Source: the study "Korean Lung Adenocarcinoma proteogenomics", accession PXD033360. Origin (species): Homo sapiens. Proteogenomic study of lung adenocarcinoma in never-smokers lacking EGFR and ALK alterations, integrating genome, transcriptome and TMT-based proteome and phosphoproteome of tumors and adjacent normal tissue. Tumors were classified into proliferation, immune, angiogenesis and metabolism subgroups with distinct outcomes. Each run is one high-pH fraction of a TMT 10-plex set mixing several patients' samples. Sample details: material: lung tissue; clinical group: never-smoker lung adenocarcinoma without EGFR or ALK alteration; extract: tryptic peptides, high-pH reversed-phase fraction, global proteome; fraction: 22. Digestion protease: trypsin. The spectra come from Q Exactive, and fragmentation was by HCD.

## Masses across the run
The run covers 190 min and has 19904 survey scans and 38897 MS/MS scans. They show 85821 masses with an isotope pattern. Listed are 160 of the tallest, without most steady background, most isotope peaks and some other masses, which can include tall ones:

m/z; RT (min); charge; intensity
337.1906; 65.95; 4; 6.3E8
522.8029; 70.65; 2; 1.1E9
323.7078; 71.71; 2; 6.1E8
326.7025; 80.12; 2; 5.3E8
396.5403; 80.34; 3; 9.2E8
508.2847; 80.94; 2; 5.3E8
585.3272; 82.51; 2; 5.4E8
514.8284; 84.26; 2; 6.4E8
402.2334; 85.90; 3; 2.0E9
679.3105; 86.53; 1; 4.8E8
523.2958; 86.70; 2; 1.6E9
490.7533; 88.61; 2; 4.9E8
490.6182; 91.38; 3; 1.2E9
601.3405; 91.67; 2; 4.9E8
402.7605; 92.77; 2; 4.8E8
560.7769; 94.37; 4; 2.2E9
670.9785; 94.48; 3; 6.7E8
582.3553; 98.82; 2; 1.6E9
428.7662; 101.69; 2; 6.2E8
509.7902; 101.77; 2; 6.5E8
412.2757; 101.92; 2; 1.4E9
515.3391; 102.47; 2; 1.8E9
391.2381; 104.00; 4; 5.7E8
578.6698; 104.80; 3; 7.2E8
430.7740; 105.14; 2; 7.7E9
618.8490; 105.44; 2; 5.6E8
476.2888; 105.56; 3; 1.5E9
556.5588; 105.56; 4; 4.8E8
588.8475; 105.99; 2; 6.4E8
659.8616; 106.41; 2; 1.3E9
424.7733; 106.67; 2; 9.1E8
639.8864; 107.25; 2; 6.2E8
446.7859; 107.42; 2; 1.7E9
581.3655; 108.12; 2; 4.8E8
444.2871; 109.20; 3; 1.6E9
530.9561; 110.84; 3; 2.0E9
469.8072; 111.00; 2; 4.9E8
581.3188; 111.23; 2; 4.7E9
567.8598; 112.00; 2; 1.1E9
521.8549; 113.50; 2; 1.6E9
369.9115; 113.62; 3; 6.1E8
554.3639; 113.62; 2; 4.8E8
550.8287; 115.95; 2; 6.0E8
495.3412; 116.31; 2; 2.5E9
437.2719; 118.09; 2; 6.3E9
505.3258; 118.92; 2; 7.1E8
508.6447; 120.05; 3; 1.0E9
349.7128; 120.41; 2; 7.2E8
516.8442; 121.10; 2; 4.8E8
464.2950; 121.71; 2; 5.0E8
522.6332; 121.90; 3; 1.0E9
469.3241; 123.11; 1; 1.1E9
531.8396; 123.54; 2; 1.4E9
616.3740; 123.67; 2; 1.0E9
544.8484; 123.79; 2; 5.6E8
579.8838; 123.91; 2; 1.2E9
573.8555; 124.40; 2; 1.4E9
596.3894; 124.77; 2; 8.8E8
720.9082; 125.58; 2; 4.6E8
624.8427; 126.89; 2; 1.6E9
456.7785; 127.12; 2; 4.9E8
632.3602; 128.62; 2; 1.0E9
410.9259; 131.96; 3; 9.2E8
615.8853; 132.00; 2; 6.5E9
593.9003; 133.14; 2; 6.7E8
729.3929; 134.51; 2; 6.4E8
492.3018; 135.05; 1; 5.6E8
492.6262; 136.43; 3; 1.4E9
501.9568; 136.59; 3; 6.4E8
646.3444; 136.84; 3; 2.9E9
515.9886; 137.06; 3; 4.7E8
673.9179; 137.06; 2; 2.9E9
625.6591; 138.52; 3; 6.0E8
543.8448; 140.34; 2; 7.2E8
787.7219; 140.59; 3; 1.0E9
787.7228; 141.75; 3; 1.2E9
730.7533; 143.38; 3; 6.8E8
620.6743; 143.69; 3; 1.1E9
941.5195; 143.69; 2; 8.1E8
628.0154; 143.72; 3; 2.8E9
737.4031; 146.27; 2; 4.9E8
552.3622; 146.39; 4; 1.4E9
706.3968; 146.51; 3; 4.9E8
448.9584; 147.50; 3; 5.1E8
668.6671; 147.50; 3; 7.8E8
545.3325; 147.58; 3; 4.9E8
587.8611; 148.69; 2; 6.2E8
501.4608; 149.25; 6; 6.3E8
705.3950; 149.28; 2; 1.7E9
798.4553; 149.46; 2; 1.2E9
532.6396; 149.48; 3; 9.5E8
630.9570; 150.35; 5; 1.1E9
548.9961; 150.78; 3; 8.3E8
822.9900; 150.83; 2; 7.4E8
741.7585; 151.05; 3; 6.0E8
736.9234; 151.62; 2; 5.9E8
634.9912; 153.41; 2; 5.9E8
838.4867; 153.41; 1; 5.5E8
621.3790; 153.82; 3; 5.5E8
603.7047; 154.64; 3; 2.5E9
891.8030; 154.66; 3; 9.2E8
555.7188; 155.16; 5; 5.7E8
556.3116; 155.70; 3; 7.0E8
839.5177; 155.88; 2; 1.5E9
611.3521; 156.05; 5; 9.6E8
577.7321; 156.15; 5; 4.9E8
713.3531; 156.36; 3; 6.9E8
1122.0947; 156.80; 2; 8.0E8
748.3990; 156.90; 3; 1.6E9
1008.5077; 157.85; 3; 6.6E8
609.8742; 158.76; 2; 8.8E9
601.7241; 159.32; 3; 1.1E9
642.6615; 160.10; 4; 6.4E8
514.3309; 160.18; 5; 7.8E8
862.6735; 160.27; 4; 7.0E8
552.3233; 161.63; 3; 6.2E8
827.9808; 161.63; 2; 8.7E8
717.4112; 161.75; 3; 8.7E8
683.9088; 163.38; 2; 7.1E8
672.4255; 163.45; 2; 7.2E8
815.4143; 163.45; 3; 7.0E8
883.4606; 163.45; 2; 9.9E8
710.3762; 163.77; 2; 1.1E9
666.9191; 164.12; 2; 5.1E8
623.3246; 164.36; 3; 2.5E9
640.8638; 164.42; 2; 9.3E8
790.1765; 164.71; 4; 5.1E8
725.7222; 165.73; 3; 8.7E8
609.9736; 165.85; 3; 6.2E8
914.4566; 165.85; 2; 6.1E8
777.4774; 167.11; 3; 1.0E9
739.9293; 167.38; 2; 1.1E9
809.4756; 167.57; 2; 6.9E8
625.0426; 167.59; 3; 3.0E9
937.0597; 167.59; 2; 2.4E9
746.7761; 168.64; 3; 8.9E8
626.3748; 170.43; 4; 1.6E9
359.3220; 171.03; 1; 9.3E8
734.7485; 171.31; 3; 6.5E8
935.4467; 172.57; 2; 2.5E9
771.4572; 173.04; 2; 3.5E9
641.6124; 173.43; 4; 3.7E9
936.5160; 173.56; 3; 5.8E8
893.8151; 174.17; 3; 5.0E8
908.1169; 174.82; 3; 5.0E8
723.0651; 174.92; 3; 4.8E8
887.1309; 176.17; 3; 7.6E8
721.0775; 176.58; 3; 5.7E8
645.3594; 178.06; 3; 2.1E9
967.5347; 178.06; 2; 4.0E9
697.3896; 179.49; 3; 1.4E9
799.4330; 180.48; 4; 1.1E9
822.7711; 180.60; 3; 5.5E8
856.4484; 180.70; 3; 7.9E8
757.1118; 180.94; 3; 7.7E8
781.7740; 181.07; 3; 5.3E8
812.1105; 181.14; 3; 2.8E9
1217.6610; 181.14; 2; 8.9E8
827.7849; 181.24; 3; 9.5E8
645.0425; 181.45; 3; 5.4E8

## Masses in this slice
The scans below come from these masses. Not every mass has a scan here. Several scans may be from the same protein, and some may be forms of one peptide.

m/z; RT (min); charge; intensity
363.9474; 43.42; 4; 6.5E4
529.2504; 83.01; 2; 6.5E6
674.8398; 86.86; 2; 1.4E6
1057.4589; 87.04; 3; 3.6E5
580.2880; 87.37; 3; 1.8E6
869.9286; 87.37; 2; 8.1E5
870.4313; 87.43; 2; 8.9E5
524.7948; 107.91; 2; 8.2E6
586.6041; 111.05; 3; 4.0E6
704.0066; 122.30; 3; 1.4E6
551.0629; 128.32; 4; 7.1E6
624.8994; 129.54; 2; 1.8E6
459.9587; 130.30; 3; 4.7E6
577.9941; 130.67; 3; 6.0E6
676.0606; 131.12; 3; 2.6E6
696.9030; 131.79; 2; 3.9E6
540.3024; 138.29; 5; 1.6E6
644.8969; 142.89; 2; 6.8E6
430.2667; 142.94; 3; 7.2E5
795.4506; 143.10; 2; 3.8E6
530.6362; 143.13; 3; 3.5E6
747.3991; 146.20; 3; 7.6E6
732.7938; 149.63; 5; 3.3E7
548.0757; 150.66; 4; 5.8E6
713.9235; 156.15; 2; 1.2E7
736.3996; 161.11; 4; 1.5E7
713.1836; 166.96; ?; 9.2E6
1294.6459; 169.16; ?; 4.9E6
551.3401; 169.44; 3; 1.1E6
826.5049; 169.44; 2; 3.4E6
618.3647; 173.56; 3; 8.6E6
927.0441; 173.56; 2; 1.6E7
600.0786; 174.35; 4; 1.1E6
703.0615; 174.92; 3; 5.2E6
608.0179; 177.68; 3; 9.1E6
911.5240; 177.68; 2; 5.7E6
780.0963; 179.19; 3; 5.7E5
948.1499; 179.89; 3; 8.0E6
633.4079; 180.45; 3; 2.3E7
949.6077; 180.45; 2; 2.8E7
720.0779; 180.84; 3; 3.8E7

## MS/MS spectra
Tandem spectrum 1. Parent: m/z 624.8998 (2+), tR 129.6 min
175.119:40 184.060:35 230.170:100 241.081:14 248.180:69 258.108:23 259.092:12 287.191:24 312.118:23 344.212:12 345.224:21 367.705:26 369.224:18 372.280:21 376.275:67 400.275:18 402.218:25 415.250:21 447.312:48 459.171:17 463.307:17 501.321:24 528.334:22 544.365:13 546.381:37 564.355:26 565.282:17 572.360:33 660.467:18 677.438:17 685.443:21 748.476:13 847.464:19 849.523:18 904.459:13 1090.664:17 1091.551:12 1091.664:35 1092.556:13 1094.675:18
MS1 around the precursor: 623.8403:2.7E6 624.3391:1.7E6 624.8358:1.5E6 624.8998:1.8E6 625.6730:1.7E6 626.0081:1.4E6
Best hit: [+229.1629]-GITALTSK[+229.1629]
Match confidence: firm
Source protein: AP-4 complex subunit epsilon-1 (AP4E1, Q9UPM8)
Annotation: tag ion 230.17, y1 376.28, b4 572.36, y3 564.36, b1 287.19, b3 501.32, a2 372.28, b5 685.44, y6 849.52, b2 400.28, y2 463.31, y4 677.44, a4 544.37, y5 748.48
Another precursor seems to contribute: [+229.1629]-GDYPLEAVR, charge 2, m/z 624.84; its peaks: y1 175.12, y3 345.22, b2 402.22, b3 565.28, y7 847.46, b6 904.46

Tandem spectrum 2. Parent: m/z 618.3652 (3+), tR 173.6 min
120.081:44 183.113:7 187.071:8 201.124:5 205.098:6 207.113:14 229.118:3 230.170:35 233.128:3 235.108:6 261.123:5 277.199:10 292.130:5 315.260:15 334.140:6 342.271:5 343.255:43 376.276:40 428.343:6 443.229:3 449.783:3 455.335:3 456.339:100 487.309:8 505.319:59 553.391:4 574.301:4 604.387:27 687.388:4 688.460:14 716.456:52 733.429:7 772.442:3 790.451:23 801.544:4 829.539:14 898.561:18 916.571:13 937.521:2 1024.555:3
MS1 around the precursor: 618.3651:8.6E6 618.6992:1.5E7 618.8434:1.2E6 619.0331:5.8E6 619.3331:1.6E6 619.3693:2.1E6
Best hit: [+229.1629]-IIPYLSFGEVEK[+229.1629]
Match confidence: firm
Source protein: E3 ubiquitin-protein ligase UBR4 (UBR4, Q5T4S7)
Annotation: b2 456.34, y2 505.32, b4 716.46, immonium F 120.08, b1 343.26, y1 376.28, tag ion 230.17, y3 604.39, y5 790.45, b6-H2O 898.56, a1 315.26, a4 688.46, b5 829.54, int. SF-CO 207.11, b6 916.57, y2-H2O 487.31, int. GE 187.07, y4 733.43, int. LS-H2O 183.11, int. SF 235.11, int. FG 205.10, a2 428.34, int. FGE 334.14, int. PY 261.12, int. LS 201.12, int. SFG 292.13, b3 553.39, a5 801.54, y7 1024.56, int. PY-CO 233.13, int. EV 229.12, y5-H2O 772.44, y6 937.52

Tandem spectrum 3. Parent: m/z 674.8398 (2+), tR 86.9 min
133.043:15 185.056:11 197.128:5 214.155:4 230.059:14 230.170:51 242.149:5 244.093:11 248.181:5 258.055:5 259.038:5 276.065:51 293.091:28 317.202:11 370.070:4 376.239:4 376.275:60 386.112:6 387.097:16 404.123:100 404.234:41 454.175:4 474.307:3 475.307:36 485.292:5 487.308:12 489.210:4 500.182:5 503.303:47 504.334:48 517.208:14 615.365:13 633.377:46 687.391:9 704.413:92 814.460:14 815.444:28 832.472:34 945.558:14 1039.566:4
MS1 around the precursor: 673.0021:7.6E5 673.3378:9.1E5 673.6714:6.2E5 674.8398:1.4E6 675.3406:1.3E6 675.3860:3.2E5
Best hit: C[+57.0215]DQLQAEQK[+229.1629]
Match confidence: firm
Source protein: Tax1-binding protein 1 (TAX1BP1, Q86VP1)
Annotation: b3 404.12, y4 704.41, y1 376.28, tag ion 230.17, b2 276.07, y2 504.33, y3 633.38, y5 832.47, y5-NH3 815.44, b3-NH3 387.10, a1 133.04, y6 945.56, y5-H2O 814.46, b4 517.21, y3-H2O 615.37, y2-NH3 487.31, int. DQ 244.09, y4-NH3 687.39, b3-H2O 386.11, int. QL 242.15, b4-NH3 500.18, b2-H2O 258.06, a4 489.21, int. QL-CO 214.16

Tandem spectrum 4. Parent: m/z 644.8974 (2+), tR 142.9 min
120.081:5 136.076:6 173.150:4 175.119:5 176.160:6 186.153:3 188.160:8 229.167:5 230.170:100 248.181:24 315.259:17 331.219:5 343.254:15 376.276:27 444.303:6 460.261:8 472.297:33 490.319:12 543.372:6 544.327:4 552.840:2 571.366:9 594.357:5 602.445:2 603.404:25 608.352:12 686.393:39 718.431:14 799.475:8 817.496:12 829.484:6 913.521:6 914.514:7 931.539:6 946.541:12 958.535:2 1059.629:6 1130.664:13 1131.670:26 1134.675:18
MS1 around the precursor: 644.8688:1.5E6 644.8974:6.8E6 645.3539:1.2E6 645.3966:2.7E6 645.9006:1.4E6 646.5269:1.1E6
Best hit: [+229.1629]-LEVDLNK[+229.1629]
Match confidence: firm
Source protein: Golgin subfamily A member 4 (GOLGA4, Q13439)
Annotation: tag ion 230.17, b4 686.39, b2 472.30, y1 376.28, y3 603.40, a1 315.26, b1 343.25, y4 718.43, y6 946.54, y2 490.32, y5 817.50, b3 571.37, b5 799.48, a2 444.30, b6 913.52, a3 543.37

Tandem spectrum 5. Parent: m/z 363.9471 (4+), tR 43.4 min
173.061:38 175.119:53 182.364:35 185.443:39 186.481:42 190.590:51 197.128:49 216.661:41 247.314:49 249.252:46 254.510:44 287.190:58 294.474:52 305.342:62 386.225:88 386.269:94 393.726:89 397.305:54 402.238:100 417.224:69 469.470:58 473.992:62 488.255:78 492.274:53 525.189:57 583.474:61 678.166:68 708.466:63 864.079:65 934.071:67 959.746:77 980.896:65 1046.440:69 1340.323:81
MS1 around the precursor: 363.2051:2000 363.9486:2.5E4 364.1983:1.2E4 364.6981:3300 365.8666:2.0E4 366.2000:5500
Best hit: no peptide assigned

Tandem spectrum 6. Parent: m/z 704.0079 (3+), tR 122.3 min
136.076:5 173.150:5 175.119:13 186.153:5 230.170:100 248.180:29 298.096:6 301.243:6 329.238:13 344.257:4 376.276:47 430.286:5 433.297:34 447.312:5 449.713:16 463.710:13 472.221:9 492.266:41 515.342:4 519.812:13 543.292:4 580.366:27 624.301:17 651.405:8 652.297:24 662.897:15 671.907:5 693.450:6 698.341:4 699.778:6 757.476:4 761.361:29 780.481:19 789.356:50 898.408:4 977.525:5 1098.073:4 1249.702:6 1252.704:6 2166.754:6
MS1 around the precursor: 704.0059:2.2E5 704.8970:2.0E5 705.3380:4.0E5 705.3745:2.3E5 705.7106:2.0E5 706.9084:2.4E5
Best hit: unknown

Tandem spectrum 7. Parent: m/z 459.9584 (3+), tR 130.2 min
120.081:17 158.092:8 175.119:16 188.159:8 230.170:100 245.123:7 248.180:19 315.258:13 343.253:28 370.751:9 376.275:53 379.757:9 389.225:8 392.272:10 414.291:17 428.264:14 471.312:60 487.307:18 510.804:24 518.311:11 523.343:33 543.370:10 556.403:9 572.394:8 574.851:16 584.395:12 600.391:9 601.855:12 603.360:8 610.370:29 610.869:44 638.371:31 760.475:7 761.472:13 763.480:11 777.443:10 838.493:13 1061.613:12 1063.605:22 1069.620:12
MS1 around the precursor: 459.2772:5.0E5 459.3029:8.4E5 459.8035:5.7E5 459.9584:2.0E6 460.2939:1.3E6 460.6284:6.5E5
Best hit: [+229.1629]-LAGIRDFK[+229.1629]
Match confidence: firm
Source protein: E3 ubiquitin-protein ligase UBR4 (UBR4, Q5T4S7)
Annotation: tag ion 230.17, b3 471.31, y1 376.28, y2 523.34, y3 638.37, b1 343.25, immonium F 120.08, b2 414.29, b6 2+ 428.26, b6-NH3 838.49, a1 315.26, b4 584.40, y7 2+ 518.31, y4-NH3 777.44, a4 556.40, b5 2+ 370.75, y4-NH3 2+ 389.23

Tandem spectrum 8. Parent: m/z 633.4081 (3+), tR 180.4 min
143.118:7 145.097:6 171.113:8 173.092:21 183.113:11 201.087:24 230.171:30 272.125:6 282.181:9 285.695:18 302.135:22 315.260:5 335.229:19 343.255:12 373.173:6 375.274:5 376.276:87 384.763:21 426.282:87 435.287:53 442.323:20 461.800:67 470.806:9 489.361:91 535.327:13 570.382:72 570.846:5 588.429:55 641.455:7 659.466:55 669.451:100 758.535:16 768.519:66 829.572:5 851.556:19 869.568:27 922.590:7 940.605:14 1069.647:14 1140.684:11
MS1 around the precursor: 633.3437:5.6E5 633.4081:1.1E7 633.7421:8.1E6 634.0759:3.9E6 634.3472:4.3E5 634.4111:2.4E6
Best hit: [+229.1629]-IVQVVTAEAVAVLK[+229.1629]
Match confidence: firm
Source protein: Microtubule-associated protein 2 (MAP2, P11137)
Annotation: b4 669.45, y2 489.36, y1 376.28, b3 570.38, b5 768.52, y3 588.43, y4 659.47, tag ion 230.17, b6 869.57, int. AE 201.09, int. TAE 302.14, int. TA 173.09, b2 442.32, b6-H2O 851.56, y5 758.54, b8 1069.65, b7 940.61, b1 343.26, b9 1140.68, y7-H2O 2+ 470.81, int. AV 171.11, y4-H2O 641.46, b7-H2O 922.59, int. AV-CO 143.12, int. TA-CO 145.10, int. AEA 272.13, int. TAEA 373.17, y6 829.57, a1 315.26

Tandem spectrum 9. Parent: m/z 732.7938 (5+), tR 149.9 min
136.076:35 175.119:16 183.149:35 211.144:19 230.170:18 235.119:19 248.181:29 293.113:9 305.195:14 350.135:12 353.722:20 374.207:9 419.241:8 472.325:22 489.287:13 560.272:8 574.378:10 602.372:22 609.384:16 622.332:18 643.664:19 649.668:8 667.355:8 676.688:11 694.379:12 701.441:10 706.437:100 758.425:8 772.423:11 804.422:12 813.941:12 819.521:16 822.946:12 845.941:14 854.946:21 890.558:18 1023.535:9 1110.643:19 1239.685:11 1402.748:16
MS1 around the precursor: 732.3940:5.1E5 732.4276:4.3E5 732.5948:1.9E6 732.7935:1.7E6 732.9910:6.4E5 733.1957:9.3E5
Best hit: none found

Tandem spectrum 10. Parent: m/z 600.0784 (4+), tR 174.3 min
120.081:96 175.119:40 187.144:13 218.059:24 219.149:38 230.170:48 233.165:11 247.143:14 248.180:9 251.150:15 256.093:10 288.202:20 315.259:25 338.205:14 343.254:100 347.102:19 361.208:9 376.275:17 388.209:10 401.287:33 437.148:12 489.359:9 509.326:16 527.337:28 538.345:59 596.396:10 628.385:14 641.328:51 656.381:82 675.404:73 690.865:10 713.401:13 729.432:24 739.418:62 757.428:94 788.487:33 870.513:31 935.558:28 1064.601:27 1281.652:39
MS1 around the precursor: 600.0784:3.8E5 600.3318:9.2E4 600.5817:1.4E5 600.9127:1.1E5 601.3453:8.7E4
Best hit: [+229.1629]-LPSETIFVGC[+57.0215]EFLHHLLR
Match confidence: firm
Source protein: Gem-associated protein 4 (GEMIN4, P57678)
Annotation: b1 343.25, immonium F 120.08, b5 757.43, b4 656.38, y5 675.40, b5-H2O 739.42, y4 538.35, y10 2+ 641.33, tag ion 230.17, y1 175.12, y10 1281.65, int. FV-CO 219.15, y3 401.29, y6 788.49, b6 870.51, y7 935.56, b3 527.34, y8 1064.60, a1 315.26, int. GC[+57.0215] 218.06, a5 729.43, y2 288.20, int. GC[+57.0215]E 347.10, b3-H2O 509.33, int. LH 251.15, a4 628.39, int. FV 247.14, y5 2+ 338.21, int. C[+57.0215]EF 437.15, int. LHH 388.21, y11 2+ 690.87

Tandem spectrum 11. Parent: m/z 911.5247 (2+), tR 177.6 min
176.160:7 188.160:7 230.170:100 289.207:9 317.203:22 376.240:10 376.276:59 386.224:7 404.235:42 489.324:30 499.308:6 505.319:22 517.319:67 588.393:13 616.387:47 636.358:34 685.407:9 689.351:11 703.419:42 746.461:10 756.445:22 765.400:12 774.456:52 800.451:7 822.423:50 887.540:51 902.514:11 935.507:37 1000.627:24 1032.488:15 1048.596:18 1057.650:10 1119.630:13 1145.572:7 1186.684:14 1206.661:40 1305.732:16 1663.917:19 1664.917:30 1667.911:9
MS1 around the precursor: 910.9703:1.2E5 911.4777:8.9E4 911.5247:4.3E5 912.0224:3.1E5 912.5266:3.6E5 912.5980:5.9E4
Best hit: [+229.1629]-SSLVSALLGEMEK[+229.1629]
Match confidence: firm
Source protein: ATP-binding cassette sub-family C member 3 (ABCC3, O15438)
Annotation: tag ion 230.17, b3 517.32, y1 376.28, b6 774.46, b7 887.54, y5 822.42, b4 616.39, b2 404.24, b5 703.42, y9 1206.66, y6 935.51, y3 636.36, a3 489.32, b8 1000.63, b6-H2O 756.45, y2 505.32, b1 317.20, y7 1048.60, y10 1305.73, b10 1186.68, y8 1119.63, a4 588.39, y4 765.40, precursor-H2O 2+ 902.51, a6 746.46, a2 376.24, b9 1057.65, b5-H2O 685.41, a1 289.21, b2-H2O 386.22, b3-H2O 499.31

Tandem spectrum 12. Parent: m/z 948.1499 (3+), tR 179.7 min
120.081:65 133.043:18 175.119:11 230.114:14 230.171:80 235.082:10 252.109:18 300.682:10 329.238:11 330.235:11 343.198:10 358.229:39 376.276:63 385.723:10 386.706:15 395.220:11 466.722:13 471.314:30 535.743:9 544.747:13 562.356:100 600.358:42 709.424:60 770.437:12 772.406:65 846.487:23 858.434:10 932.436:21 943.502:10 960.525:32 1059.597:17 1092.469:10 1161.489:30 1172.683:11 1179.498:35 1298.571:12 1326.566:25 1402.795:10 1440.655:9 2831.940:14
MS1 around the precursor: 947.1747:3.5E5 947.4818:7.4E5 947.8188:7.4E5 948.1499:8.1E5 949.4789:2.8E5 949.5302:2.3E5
Best hit: [+229.1629]-QLEGDC[+57.0215]C[+57.0215]SFITQLVNHFWK[+229.1629] as its M+2 isotope
Match confidence: firm
Source protein: E3 ubiquitin-protein ligase UBR4 (UBR4, Q5T4S7)
Annotation: y2 562.36, tag ion 230.17, b5 772.41, immonium F 120.08, y1 376.28, y3 709.42, b3 600.36, b1 358.23, b8 1179.50, y5 960.53, b8-H2O 1161.49, b2 471.31, b9 1326.57, y4 846.49, b6 932.44, int. NH 252.11, immonium C(cam) 133.04, y6 1059.60, int. TQ 230.11, a9 1298.57, a1 330.24, y7 1172.68, b7 1092.47, int. ITQ 343.20, y5-NH3 943.50

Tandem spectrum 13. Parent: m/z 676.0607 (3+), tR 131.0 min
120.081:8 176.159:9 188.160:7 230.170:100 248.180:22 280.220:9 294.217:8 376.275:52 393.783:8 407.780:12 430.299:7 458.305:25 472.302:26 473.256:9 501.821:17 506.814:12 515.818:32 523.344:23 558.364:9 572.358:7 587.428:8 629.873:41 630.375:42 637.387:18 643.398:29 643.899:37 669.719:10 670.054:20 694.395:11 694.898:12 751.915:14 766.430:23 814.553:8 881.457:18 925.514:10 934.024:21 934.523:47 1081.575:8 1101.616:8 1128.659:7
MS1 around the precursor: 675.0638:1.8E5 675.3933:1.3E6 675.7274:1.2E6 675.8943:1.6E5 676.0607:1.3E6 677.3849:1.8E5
Best hit: [+229.1629]-K[+229.1629]LNESLDENFK[+229.1629] as its M+2 isotope
Match confidence: firm
Source protein: BAR/IMD domain-containing adapter protein 2-like 1 (BAIAP2L1, Q9UHR4)
Annotation: tag ion 230.17, y1 376.28, b7 2+ isotope 630.38, b7 2+ 629.87, b5 2+ 515.82, b4 2+ 472.30, y4 766.43, y2 523.34, precursor-NH3 3+ isotope 670.05, y3 637.39, y5 881.46, b5-H2O 2+ 506.81, b3 2+ 407.78, b8 2+ isotope 694.90, b8 2+ 694.40, precursor-NH3 3+ 669.72, b1 587.43, y7 1081.58, immonium F 120.08, b1 2+ 294.22, b3 814.55, b6 2+ 572.36

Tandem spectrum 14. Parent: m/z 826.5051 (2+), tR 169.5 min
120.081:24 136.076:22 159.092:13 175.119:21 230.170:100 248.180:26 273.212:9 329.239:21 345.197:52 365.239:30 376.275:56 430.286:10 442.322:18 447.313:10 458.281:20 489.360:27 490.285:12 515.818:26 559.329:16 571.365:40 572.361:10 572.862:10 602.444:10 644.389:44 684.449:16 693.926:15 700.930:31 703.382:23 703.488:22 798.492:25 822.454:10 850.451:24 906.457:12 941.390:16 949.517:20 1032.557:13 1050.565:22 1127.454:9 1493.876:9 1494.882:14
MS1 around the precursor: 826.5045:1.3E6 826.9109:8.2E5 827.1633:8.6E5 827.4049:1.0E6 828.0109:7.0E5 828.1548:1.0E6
Best hit: [+229.1629]-DLTGSFVTILK[+229.1629]
Match confidence: firm
Source protein: AP-4 complex subunit epsilon-1 (AP4E1, Q9UPM8)
Annotation: tag ion 230.17, y1 376.28, b1 345.20, y2 489.36, immonium F 120.08, b6 850.45, b5 703.38, b8 1050.57, y4 703.49, b2 458.28, b7 949.52, b3 559.33, b8-H2O 1032.56, a2 430.29, y3 602.44, a6 822.45

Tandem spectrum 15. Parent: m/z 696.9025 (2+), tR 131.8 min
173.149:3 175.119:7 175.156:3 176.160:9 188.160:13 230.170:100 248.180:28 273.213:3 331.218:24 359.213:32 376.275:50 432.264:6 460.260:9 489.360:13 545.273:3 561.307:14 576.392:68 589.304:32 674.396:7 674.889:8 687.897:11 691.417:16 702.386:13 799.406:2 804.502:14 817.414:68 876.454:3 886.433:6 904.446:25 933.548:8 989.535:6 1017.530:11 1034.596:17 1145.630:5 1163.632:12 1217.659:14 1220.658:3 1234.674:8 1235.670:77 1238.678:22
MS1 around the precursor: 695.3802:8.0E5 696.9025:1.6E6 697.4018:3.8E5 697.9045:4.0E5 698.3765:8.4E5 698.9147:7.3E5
Best hit: [+229.1629]-ETELDSLK[+229.1629]
Match confidence: firm
Source protein: Tax1-binding protein 1 (TAX1BP1, Q86VP1)
Annotation: tag ion 230.17, b5 817.41, y3 576.39, y1 376.28, b3 589.30, b1 359.21, b6 904.45, a1 331.22, y7 1034.60, y4 691.42, y5 804.50, a3 561.31, y2 489.36, b4 702.39, b7 1017.53, precursor-H2O 2+ 687.90, b2 460.26, y6 933.55, y4-NH3 674.40, a7 989.54, a2 432.26, b6-H2O 886.43, a6 876.45, b5-H2O 799.41

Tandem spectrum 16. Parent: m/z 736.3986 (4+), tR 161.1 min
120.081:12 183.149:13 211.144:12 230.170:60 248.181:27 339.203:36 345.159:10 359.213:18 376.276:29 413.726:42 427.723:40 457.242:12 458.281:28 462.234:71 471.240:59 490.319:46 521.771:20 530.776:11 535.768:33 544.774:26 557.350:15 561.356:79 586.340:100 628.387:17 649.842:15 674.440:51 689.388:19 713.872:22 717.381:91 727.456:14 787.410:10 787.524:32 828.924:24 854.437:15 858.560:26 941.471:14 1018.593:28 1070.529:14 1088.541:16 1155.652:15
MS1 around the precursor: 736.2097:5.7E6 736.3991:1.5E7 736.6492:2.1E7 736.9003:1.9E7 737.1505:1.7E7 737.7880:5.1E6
Best hit: [+229.1629]-EVQMHSFPLQFTLHC[+57.0215]ALLANK[+229.1629]
Match confidence: firm
Source protein: Leucine-rich PPR motif-containing protein, mitochondrial (LRPPRC, P42704)
Annotation: b3 586.34, b4 717.38, y3 561.36, b6-H2O 2+ 462.23, tag ion 230.17, b6 2+ 471.24, y4 674.44, y2 490.32, b5 2+ 427.72, int. PLQ 339.20, b7-H2O 2+ 535.77, y5 787.52, y1 376.28, b2 458.28, y7 1018.59, y6 858.56, b7 2+ 544.77, b12-H2O 2+ 828.92, b10 2+ 713.87, a4 689.39, b1 359.21, b7 1088.54, b9 2+ 649.84, b5 854.44, y8 1155.65, b7-H2O 1070.53, b6 941.47, int. PL-CO 183.15, int. PL 211.14, immonium F 120.08, int. C[+57.0215]AL 345.16, b11 2+ 787.41

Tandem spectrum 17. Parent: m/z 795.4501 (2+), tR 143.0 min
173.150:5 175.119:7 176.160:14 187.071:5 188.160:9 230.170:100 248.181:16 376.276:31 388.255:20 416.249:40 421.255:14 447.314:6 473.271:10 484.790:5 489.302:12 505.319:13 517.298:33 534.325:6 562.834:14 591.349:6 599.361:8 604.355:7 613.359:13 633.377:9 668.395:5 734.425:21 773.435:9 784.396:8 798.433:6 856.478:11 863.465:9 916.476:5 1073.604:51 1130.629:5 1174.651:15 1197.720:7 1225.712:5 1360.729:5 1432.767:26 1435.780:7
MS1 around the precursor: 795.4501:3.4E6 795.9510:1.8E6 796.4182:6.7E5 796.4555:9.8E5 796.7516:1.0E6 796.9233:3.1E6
Best hit: [+229.1629]-WTPLETQEK[+229.1629]
Match confidence: firm
Source protein: Polypeptide N-acetylgalactosaminyltransferase 6 (GALNT6, Q8NCL4)
Annotation: tag ion 230.17, y7 1073.60, b1 416.25, b2 517.30, y1 376.28, y4 734.43, a1 388.26, y8 1174.65, y2 505.32, a2 489.30, b5 856.48, y3 633.38, y5 863.47

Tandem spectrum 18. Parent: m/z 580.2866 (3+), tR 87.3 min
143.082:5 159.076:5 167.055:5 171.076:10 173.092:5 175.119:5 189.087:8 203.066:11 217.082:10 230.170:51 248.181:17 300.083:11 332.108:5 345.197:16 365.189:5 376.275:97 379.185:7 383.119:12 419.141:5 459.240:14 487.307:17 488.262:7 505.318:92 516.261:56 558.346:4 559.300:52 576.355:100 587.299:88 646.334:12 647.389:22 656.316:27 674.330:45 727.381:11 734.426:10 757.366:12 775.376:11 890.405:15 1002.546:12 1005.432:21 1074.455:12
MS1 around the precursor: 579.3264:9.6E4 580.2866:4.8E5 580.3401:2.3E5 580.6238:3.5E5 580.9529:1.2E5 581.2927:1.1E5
Best hit: [+229.1629]-DNGASTDDSAAEK[+229.1629]
Match confidence: firm
Source protein: Plexin domain-containing protein 2 (PLXDC2, Q6UX71)
Annotation: y3 576.36, y1 376.28, y2 505.32, b4 587.30, b3 516.26, a4 559.30, tag ion 230.17, b5 674.33, b5-H2O 656.32, y4 647.39, b8 1005.43, y2-H2O 487.31, b1 345.20, b7 890.41, b2 459.24, b6-H2O 757.37, b9-H2O 1074.46, a5 646.33, b6 775.38, int. DS 203.07, int. TD 217.08, y5 734.43, int. ST-H2O 171.08, int. ST 189.09, a3 488.26, int. TDD 332.11, int. AS 159.08, int. STDD 419.14, int. AA 143.08, y3-H2O 558.35

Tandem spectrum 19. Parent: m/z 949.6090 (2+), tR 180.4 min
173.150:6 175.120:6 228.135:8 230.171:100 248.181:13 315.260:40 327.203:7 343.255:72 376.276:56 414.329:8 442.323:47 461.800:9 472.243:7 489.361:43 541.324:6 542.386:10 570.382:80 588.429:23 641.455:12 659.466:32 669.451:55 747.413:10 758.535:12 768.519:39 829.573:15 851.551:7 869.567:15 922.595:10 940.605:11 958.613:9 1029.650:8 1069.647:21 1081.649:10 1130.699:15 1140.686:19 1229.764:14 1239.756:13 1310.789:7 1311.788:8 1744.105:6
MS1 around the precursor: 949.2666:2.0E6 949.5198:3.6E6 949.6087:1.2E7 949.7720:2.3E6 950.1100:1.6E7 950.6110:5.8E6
Same neutral mass as scan 8, at another charge and at about the same time. Shared peaks include scan 8's b8, b9, y1, y2, y3, y4, y5 and y6.
Best hit: [+229.1629]-IVQVVTAEAVAVLK[+229.1629]
Match confidence: firm
Source protein: Microtubule-associated protein 2 (MAP2, P11137)
Annotation: tag ion 230.17, b3 570.38, b1 343.26, y1 376.28, b4 669.45, b2 442.32, y2 489.36, a1 315.26, b5 768.52, y4 659.47, y3 588.43, b8 1069.65, b9 1140.69, b6 869.57, y6 829.57, y9 1130.70, y10 1229.76, b10 1239.76, y4-H2O 641.46, y5 758.54, b7 940.61, a3 542.39, b7-H2O 922.60, y7 958.61, int. VQ 228.14, a2 414.33, b11 isotope 1311.79, y8 1029.65, b6-H2O 851.55, b11 1310.79, int. VQV 327.20

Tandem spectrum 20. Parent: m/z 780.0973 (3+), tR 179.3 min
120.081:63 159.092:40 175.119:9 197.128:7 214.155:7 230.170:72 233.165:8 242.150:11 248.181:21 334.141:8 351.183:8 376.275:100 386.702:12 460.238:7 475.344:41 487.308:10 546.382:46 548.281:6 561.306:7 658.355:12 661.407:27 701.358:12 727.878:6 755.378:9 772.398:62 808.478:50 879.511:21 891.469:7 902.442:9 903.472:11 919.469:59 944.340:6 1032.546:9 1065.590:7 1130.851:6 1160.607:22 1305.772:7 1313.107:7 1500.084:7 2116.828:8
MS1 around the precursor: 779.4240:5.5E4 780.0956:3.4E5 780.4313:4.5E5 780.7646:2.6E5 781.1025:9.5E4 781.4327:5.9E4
Best hit: [+229.1629]-GPC[+57.0215]R[+0.9840]AFIQLWAFDAVK[+229.1629]
Match confidence: good
Source protein: Protein AMBP (AMBP, P02760)
Annotation: y1 376.28, tag ion 230.17, immonium F 120.08, b5 772.40, b6 919.47, y5 808.48, y3 546.38, y2 475.34, immonium W 159.09, y4 661.41, b8 1160.61, y6 879.51, b5 2+ 386.70, b4 701.36, int. IQ 242.15, b6-NH3 902.44, b7 1032.55, b4 2+ 351.18, int. AFD 334.14, int. IQ-CO 214.16, y7 1065.59, a6 891.47, b6 2+ 460.24

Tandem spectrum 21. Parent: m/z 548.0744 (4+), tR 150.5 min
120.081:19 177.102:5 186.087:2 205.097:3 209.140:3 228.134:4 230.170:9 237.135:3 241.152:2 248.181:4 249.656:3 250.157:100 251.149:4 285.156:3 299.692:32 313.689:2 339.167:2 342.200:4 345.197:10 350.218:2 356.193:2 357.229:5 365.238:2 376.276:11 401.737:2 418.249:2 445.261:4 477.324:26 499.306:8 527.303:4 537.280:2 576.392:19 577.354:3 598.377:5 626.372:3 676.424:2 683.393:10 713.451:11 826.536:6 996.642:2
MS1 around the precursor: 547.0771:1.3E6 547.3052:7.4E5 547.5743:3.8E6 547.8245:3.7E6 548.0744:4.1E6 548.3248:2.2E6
Best hit: [+229.1629]-DM[+15.9949]VVGFANLGILHVTK[+229.1629] as its M+1 isotope
Match confidence: good
Source protein: Nuclear factor NF-kappa-B p105 subunit (NFKB1, P19838)
Annotation: y2 477.32, y3 576.39, immonium F 120.08, y1 376.28, y4 713.45, b5-CH4SO 683.39, b1 345.20, tag ion 230.17, y5 826.54, y4 2+ 357.23, b3-CH4SO 527.30, int. NLG 285.16, b4-CH4SO 626.37, y7 996.64, int. ANLG 356.19, int. LHV 350.22

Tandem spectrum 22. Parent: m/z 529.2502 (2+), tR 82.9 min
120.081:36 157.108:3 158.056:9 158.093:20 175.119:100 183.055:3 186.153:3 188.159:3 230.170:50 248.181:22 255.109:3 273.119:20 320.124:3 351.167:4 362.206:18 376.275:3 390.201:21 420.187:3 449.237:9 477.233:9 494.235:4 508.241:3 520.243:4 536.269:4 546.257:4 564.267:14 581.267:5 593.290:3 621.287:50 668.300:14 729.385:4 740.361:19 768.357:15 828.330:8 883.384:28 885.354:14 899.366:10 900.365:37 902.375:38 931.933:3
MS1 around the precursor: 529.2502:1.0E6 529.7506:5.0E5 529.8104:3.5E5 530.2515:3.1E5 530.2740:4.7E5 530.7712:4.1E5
Best hit: [+229.1629]-C[+57.0215]SSGFDR
Match confidence: firm
Source protein: Plexin domain-containing protein 2 (PLXDC2, Q6UX71) (or a close relative)
Annotation: y1 175.12, tag ion 230.17, b4 621.29, immonium F 120.08, b6 883.38, b1 390.20, y2-NH3 273.12, y1-NH3 158.09, a5 740.36, a1 362.21, b5 768.36, b3 564.27, y6 668.30, b2 477.23, a2 449.24, y5 581.27, y4 494.24, a3 536.27, precursor-H2O 2+ 520.24, b3-H2O 546.26, y3-NH3 420.19, y1-H2O 157.11, a4 593.29, int. GFD 320.12

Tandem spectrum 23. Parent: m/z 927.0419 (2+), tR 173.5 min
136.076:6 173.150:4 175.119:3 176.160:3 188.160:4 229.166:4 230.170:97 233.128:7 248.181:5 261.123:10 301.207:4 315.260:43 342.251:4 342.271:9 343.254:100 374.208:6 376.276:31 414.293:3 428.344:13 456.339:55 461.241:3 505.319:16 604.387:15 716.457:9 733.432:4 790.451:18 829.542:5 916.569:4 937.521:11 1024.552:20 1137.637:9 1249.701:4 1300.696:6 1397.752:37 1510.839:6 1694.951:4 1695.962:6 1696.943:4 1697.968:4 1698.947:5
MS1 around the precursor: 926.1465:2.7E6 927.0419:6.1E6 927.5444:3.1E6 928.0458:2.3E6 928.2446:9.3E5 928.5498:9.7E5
The same neutral mass as scan 2, at another charge and at about the same time. Recurring here: that scan's b6, y1, y2, y3, y4, y5, y6 and y7.
Best hit: [+229.1629]-IIPYLSFGEVEK[+229.1629]
Match confidence: firm
Source protein: E3 ubiquitin-protein ligase UBR4 (UBR4, Q5T4S7)
Annotation: b1 343.25, tag ion 230.17, b2 456.34, a1 315.26, y10 1397.75, y1 376.28, y7 1024.55, y5 790.45, y2 505.32, y3 604.39, a2 428.34, y6 937.52, int. PY 261.12, b4 716.46, y8 1137.64, int. PY-CO 233.13, y11 1510.84, int. IPY 374.21, immonium Y 136.08, y9 1300.70, b5 829.54, b9 1249.70, y4 733.43, b6 916.57, int. PYLS 461.24

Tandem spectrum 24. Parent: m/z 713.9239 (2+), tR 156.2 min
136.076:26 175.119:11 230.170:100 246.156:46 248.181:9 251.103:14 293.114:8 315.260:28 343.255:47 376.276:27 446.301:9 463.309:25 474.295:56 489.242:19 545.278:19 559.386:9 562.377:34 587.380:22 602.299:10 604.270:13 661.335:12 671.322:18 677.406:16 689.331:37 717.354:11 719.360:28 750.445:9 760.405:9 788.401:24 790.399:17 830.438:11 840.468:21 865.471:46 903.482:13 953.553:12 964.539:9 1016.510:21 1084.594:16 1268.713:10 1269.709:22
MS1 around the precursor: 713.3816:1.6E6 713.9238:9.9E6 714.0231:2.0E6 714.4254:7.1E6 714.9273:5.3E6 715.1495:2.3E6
Best hit: [+229.1629]-LMIYDVSK[+229.1629]
Match confidence: firm
Source protein: Immunoglobulin lambda variable 2-11 (IGLV2-11, P01706)
Annotation: tag ion 230.17, b2 474.30, b1 343.26, b5 865.47, y3 562.38, a1 315.26, y1 376.28, immonium Y 136.08, y2 463.31, b3 587.38, y5 840.47, y4 677.41, y7 1084.59, y6 953.55, a2 446.30, b6 964.54, a3 559.39, b4 750.45

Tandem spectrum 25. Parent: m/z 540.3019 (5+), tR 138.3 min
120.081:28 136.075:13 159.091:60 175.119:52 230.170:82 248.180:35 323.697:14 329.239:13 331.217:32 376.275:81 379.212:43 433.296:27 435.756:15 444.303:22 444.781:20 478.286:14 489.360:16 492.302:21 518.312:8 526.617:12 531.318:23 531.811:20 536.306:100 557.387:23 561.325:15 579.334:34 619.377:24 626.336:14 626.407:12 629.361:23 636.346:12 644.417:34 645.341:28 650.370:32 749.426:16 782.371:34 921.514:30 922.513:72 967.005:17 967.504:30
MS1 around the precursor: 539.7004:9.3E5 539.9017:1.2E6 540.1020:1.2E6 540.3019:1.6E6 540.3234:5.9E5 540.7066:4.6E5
Best hit: [+229.1629]-VYHQLMGHRPQLENLLC[+57.0215]K[+229.1629] as its M+3 isotope
Match confidence: good
Source protein: E3 ubiquitin-protein ligase UBR4 (UBR4, Q5T4S7)
Annotation: y2 536.31, tag ion 230.17, y1 376.28, b4 2+ 379.21, b14 2+ isotope 967.50, b3 629.36, b2 492.30, b14 2+ 967.01, b5 2+ 435.76, b1 329.24, immonium Y 136.08

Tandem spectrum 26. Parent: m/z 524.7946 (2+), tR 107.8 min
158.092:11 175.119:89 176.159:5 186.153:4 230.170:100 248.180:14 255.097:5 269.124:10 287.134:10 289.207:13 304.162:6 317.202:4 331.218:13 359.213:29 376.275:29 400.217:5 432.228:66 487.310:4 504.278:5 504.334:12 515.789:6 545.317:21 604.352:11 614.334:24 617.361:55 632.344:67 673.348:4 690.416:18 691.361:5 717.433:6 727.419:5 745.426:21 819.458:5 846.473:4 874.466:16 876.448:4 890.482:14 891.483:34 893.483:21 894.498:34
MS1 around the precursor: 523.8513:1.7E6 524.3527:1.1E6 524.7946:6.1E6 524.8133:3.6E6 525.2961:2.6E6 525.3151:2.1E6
Best hit: [+229.1629]-SDLSLER
Match confidence: firm
Source protein: Prostaglandin F2 receptor negative regulator (PTGFRN, Q9P2B2)
Annotation: tag ion 230.17, y1 175.12, b4 632.34, b2 432.23, y5 617.36, b4-H2O 614.33, b5 745.43, b3 545.32, b6 874.47, a1 289.21, a4 604.35, y1-NH3 158.09, y2-NH3 287.13, a5 717.43, precursor-H2O 2+ 515.79, y2 304.16, y4 504.28, y3-NH3 400.22, b5-H2O 727.42, b1 317.20, a6 846.47

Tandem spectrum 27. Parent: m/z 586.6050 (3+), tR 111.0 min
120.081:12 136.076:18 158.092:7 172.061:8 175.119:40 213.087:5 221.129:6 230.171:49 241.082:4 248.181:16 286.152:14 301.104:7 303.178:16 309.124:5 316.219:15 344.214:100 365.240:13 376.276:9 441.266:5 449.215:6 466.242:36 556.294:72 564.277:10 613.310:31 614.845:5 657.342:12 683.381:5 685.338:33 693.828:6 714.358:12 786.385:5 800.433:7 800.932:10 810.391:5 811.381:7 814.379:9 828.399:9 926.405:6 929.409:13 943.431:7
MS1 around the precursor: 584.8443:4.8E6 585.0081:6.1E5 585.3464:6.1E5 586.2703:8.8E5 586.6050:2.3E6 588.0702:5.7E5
Best hit: [+229.1629]-NPDEEDNTFYQR as its M+1 isotope
Match confidence: firm
Source protein: Latexin (LXN, Q9BS40)
Annotation: b1 344.21, b3 556.29, tag ion 230.17, y1 175.12, y3 466.24, b4 685.34, y4 613.31, immonium Y 136.08, y2 303.18, a1 316.22, y2-NH3 286.15, b6 929.41, y5 714.36, immonium F 120.08, a4 657.34, y6 828.40, b5 814.38, y1-NH3 158.09, y6-NH3 811.38, y7 943.43, y7-NH3 926.41, y3-NH3 449.22, int. PD 213.09, y6-H2O 810.39, b2 441.27, a5 786.39

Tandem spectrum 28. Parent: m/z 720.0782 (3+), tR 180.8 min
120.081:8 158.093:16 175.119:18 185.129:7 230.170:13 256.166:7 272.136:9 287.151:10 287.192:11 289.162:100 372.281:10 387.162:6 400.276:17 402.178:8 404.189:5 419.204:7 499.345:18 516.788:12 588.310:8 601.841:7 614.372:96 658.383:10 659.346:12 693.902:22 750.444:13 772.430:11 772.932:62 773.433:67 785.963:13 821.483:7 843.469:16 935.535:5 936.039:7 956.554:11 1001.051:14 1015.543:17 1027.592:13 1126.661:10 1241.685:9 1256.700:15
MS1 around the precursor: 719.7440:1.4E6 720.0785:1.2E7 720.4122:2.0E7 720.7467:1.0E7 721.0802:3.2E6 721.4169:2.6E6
Best hit: [+229.1629]-GLVDFRDVALALAALDGGR
Match confidence: firm
Source protein: Lysophospholipid acyltransferase LPCAT4 (LPCAT4, Q643R3)
Annotation: y3 289.16, b4 614.37, y15 2+ isotope 773.43, y15 2+ 772.93, b11 2+ 693.90, y1 175.12, b3 499.35, b7-NH3 1015.54, b2 400.28, y9 843.47, y1-NH3 158.09, b12 2+ 750.44, b13 2+ 785.96, y11 1027.59, tag ion 230.17, y7 659.35, b7 2+ 516.79, y8 772.43, b1 287.19, y10 956.55, b10 2+ 658.38, a2 372.28, y12 1126.66, y13 1241.69, y3-NH3 272.14, y6 588.31, immonium F 120.08, int. DFR 419.20, int. AL 185.13, b14 2+ 821.48, int. ALA 256.17, b9 2+ 601.84, b16 2+ isotope 936.04, y4-NH3 387.16, y4 404.19, b16 2+ 935.54

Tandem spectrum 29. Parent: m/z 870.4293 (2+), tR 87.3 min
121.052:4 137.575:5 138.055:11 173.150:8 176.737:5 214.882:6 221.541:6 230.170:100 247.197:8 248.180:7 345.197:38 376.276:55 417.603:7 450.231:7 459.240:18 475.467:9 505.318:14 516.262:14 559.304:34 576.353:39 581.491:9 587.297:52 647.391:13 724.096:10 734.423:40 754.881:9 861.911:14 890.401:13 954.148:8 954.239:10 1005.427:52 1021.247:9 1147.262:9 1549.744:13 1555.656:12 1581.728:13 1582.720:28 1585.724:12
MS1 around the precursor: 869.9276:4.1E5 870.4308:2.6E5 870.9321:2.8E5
Best hit: [+229.1629]-DNGASTDDSAAEK[+229.1629] as its M+1 isotope
Match confidence: firm
Source protein: Plexin domain-containing protein 2 (PLXDC2, Q6UX71)
Annotation: tag ion 230.17, y1 376.28, b8 1005.43, b4 587.30, y5 734.42, y3 576.35, b1 345.20, a4 559.30, b2 459.24, y2 505.32, b3 516.26, b7 890.40, y4 647.39

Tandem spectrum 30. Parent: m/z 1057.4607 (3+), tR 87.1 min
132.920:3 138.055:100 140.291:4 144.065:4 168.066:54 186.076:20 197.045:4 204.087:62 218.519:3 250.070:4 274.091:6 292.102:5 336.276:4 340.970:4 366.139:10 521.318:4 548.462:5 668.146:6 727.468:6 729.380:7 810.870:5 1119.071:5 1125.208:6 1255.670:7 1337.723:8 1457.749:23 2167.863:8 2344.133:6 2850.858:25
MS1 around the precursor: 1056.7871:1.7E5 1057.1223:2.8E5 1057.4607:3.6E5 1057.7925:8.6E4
Best hit: unknown

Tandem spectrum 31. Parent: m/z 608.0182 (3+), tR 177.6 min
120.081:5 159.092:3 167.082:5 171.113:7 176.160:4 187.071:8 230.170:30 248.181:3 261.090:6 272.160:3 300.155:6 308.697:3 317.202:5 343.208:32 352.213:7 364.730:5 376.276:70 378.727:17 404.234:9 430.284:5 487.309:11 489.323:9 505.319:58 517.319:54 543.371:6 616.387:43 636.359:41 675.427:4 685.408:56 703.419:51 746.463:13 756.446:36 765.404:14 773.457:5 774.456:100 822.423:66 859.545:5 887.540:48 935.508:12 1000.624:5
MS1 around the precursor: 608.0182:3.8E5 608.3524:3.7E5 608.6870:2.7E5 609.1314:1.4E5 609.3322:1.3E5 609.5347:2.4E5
Same neutral mass as scan 11, in a different charge state and at about the same time. The peaks in common include that scan's b7, b8, y1, y2, y3, y4, y5 and y6.
Best hit: [+229.1629]-SSLVSALLGEMEK[+229.1629]
Match confidence: firm
Source protein: ATP-binding cassette sub-family C member 3 (ABCC3, O15438)
Annotation: b6 774.46, y1 376.28, y5 822.42, y2 505.32, b5-H2O 685.41, b3 517.32, b5 703.42, b7 887.54, b4 616.39, y3 636.36, b6-H2O 756.45, tag ion 230.17, y4 765.40, a6 746.46, y6 935.51, y2-H2O 487.31, a3 489.32, b2 404.23, int. GE 187.07, int. LG 171.11, int. LGE 300.16, int. EM 261.09, a7 859.55, b1 317.20, b8 1000.62, a5 675.43, int. SAL 272.16

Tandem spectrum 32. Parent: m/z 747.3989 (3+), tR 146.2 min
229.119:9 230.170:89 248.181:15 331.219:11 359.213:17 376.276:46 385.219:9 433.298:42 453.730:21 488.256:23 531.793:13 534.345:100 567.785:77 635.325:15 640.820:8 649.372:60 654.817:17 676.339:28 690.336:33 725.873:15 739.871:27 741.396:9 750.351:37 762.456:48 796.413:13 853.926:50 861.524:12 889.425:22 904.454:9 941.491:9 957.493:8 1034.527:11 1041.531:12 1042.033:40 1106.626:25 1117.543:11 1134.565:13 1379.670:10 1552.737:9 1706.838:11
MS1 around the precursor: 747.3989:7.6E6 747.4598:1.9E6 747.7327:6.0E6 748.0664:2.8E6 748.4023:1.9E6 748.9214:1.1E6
Best hit: [+229.1629]-EEFDRLDSSAVLDTGK[+229.1629]
Match confidence: firm
Source protein: Leucine-rich PPR motif-containing protein, mitochondrial (LRPPRC, P42704)
Annotation: y3 534.35, tag ion 230.17, b7 2+ 567.79, y4 649.37, b13 2+ 853.93, y5 762.46, y1 376.28, y2 433.30, b4 750.35, b10 2+ 690.34, b11 2+ 739.87, y9 1106.63, b2 488.26, b5-NH3 889.43, b5 2+ 453.73, b1 359.21, b9 2+ 654.82, b3 635.33, b12 2+ 796.41, b7 1134.57, y6 861.52, b13 1706.84, a1 331.22, b7-NH3 1117.54, b10 1379.67, precursor-H2O 3+ 741.40, int. LD 229.12, b14 2+ 904.45, y15 2+ 941.49, int. DRL 385.22

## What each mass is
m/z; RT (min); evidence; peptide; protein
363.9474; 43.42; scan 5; unassigned; -
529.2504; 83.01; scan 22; [+229.1629]-C[+57.0215]SSGFDR; PLXDC2 (or a close relative)
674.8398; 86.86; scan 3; C[+57.0215]DQLQAEQK[+229.1629]; TAX1BP1
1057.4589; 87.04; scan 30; unassigned; -
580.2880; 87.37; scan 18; [+229.1629]-DNGASTDDSAAEK[+229.1629]; PLXDC2
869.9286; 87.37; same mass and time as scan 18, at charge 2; [+229.1629]-DNGASTDDSAAEK[+229.1629]; PLXDC2
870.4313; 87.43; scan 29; [+229.1629]-DNGASTDDSAAEK[+229.1629] as its M+1 isotope; PLXDC2
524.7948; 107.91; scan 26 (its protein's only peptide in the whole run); [+229.1629]-SDLSLER; PTGFRN (rests on one peptide)
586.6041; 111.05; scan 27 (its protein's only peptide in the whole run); [+229.1629]-NPDEEDNTFYQR as its M+1 isotope; LXN (rests on one peptide)
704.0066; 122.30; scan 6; unassigned; -
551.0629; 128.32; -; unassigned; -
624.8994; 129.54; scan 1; [+229.1629]-GITALTSK[+229.1629]; AP4E1
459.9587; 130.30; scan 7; [+229.1629]-LAGIRDFK[+229.1629]; UBR4
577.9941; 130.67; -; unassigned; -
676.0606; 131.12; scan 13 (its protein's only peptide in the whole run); [+229.1629]-K[+229.1629]LNESLDENFK[+229.1629] as its M+2 isotope; BAIAP2L1 (rests on one peptide)
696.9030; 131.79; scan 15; [+229.1629]-ETELDSLK[+229.1629]; TAX1BP1
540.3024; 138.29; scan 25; [+229.1629]-VYHQLMGHRPQLENLLC[+57.0215]K[+229.1629] as its M+3 isotope; UBR4
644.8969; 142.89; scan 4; [+229.1629]-LEVDLNK[+229.1629]; GOLGA4
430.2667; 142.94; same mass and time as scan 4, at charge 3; [+229.1629]-LEVDLNK[+229.1629]; GOLGA4
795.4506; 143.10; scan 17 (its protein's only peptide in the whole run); [+229.1629]-WTPLETQEK[+229.1629]; GALNT6 (rests on one peptide)
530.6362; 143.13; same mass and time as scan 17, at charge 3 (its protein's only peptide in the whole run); [+229.1629]-WTPLETQEK[+229.1629]; GALNT6 (rests on one peptide)
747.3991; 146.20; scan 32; [+229.1629]-EEFDRLDSSAVLDTGK[+229.1629]; LRPPRC
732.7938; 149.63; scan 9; unassigned; -
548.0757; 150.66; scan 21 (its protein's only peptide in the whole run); [+229.1629]-DM[+15.9949]VVGFANLGILHVTK[+229.1629] as its M+1 isotope; NFKB1 (rests on one peptide)
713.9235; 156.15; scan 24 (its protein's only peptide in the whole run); [+229.1629]-LMIYDVSK[+229.1629]; IGLV2-11 (rests on one peptide)
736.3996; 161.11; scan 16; [+229.1629]-EVQMHSFPLQFTLHC[+57.0215]ALLANK[+229.1629]; LRPPRC
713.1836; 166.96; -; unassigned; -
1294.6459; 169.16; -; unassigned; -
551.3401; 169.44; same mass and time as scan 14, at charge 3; [+229.1629]-DLTGSFVTILK[+229.1629]; AP4E1
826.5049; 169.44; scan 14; [+229.1629]-DLTGSFVTILK[+229.1629]; AP4E1
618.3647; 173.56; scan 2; [+229.1629]-IIPYLSFGEVEK[+229.1629]; UBR4
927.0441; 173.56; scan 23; [+229.1629]-IIPYLSFGEVEK[+229.1629]; UBR4
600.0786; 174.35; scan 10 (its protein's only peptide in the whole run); [+229.1629]-LPSETIFVGC[+57.0215]EFLHHLLR; GEMIN4 (rests on one peptide)
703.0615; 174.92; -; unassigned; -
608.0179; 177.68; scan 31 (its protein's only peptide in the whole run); [+229.1629]-SSLVSALLGEMEK[+229.1629]; ABCC3 (rests on one peptide)
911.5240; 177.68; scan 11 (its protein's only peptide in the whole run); [+229.1629]-SSLVSALLGEMEK[+229.1629]; ABCC3 (rests on one peptide)
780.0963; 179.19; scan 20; [+229.1629]-GPC[+57.0215]R[+0.9840]AFIQLWAFDAVK[+229.1629]; AMBP
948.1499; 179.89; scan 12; [+229.1629]-QLEGDC[+57.0215]C[+57.0215]SFITQLVNHFWK[+229.1629] as its M+2 isotope; UBR4
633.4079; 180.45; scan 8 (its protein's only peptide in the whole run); [+229.1629]-IVQVVTAEAVAVLK[+229.1629]; MAP2 (rests on one peptide)
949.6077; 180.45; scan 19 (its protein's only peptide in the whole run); [+229.1629]-IVQVVTAEAVAVLK[+229.1629]; MAP2 (rests on one peptide)
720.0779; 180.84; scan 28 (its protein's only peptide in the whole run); [+229.1629]-GLVDFRDVALALAALDGGR; LPCAT4 (rests on one peptide)

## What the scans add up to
- Scans 1 and 14: 2 peptides of AP-4 complex subunit epsilon-1 (AP4E1, Q9UPM8). These scans cover residues 42-49 and 242-252 of its 1137 residues.
- Scans 2, 7, 12, 23 and 25: 4 peptides of E3 ubiquitin-protein ligase UBR4 (UBR4, Q5T4S7). These scans cover residues 2613-2631, 3749-3766, 4492-4499 and 4619-4630 of its 5183 residues.
- Scans 3 and 15: 2 peptides of Tax1-binding protein 1 (TAX1BP1, Q86VP1). These scans cover residues 196-204 and 249-256 of its 789 residues.
- Scans 16 and 32: 2 peptides of Leucine-rich PPR motif-containing protein, mitochondrial (LRPPRC, P42704). These scans cover residues 399-419 and 735-750 of its 1394 residues.
- Scans 18, 22 and 29: 2 peptides of Plexin domain-containing protein 2 (PLXDC2, Q6UX71). These scans cover residues 355-361 and 435-447 of its 529 residues. 1 of the peptides could also come from a close relative.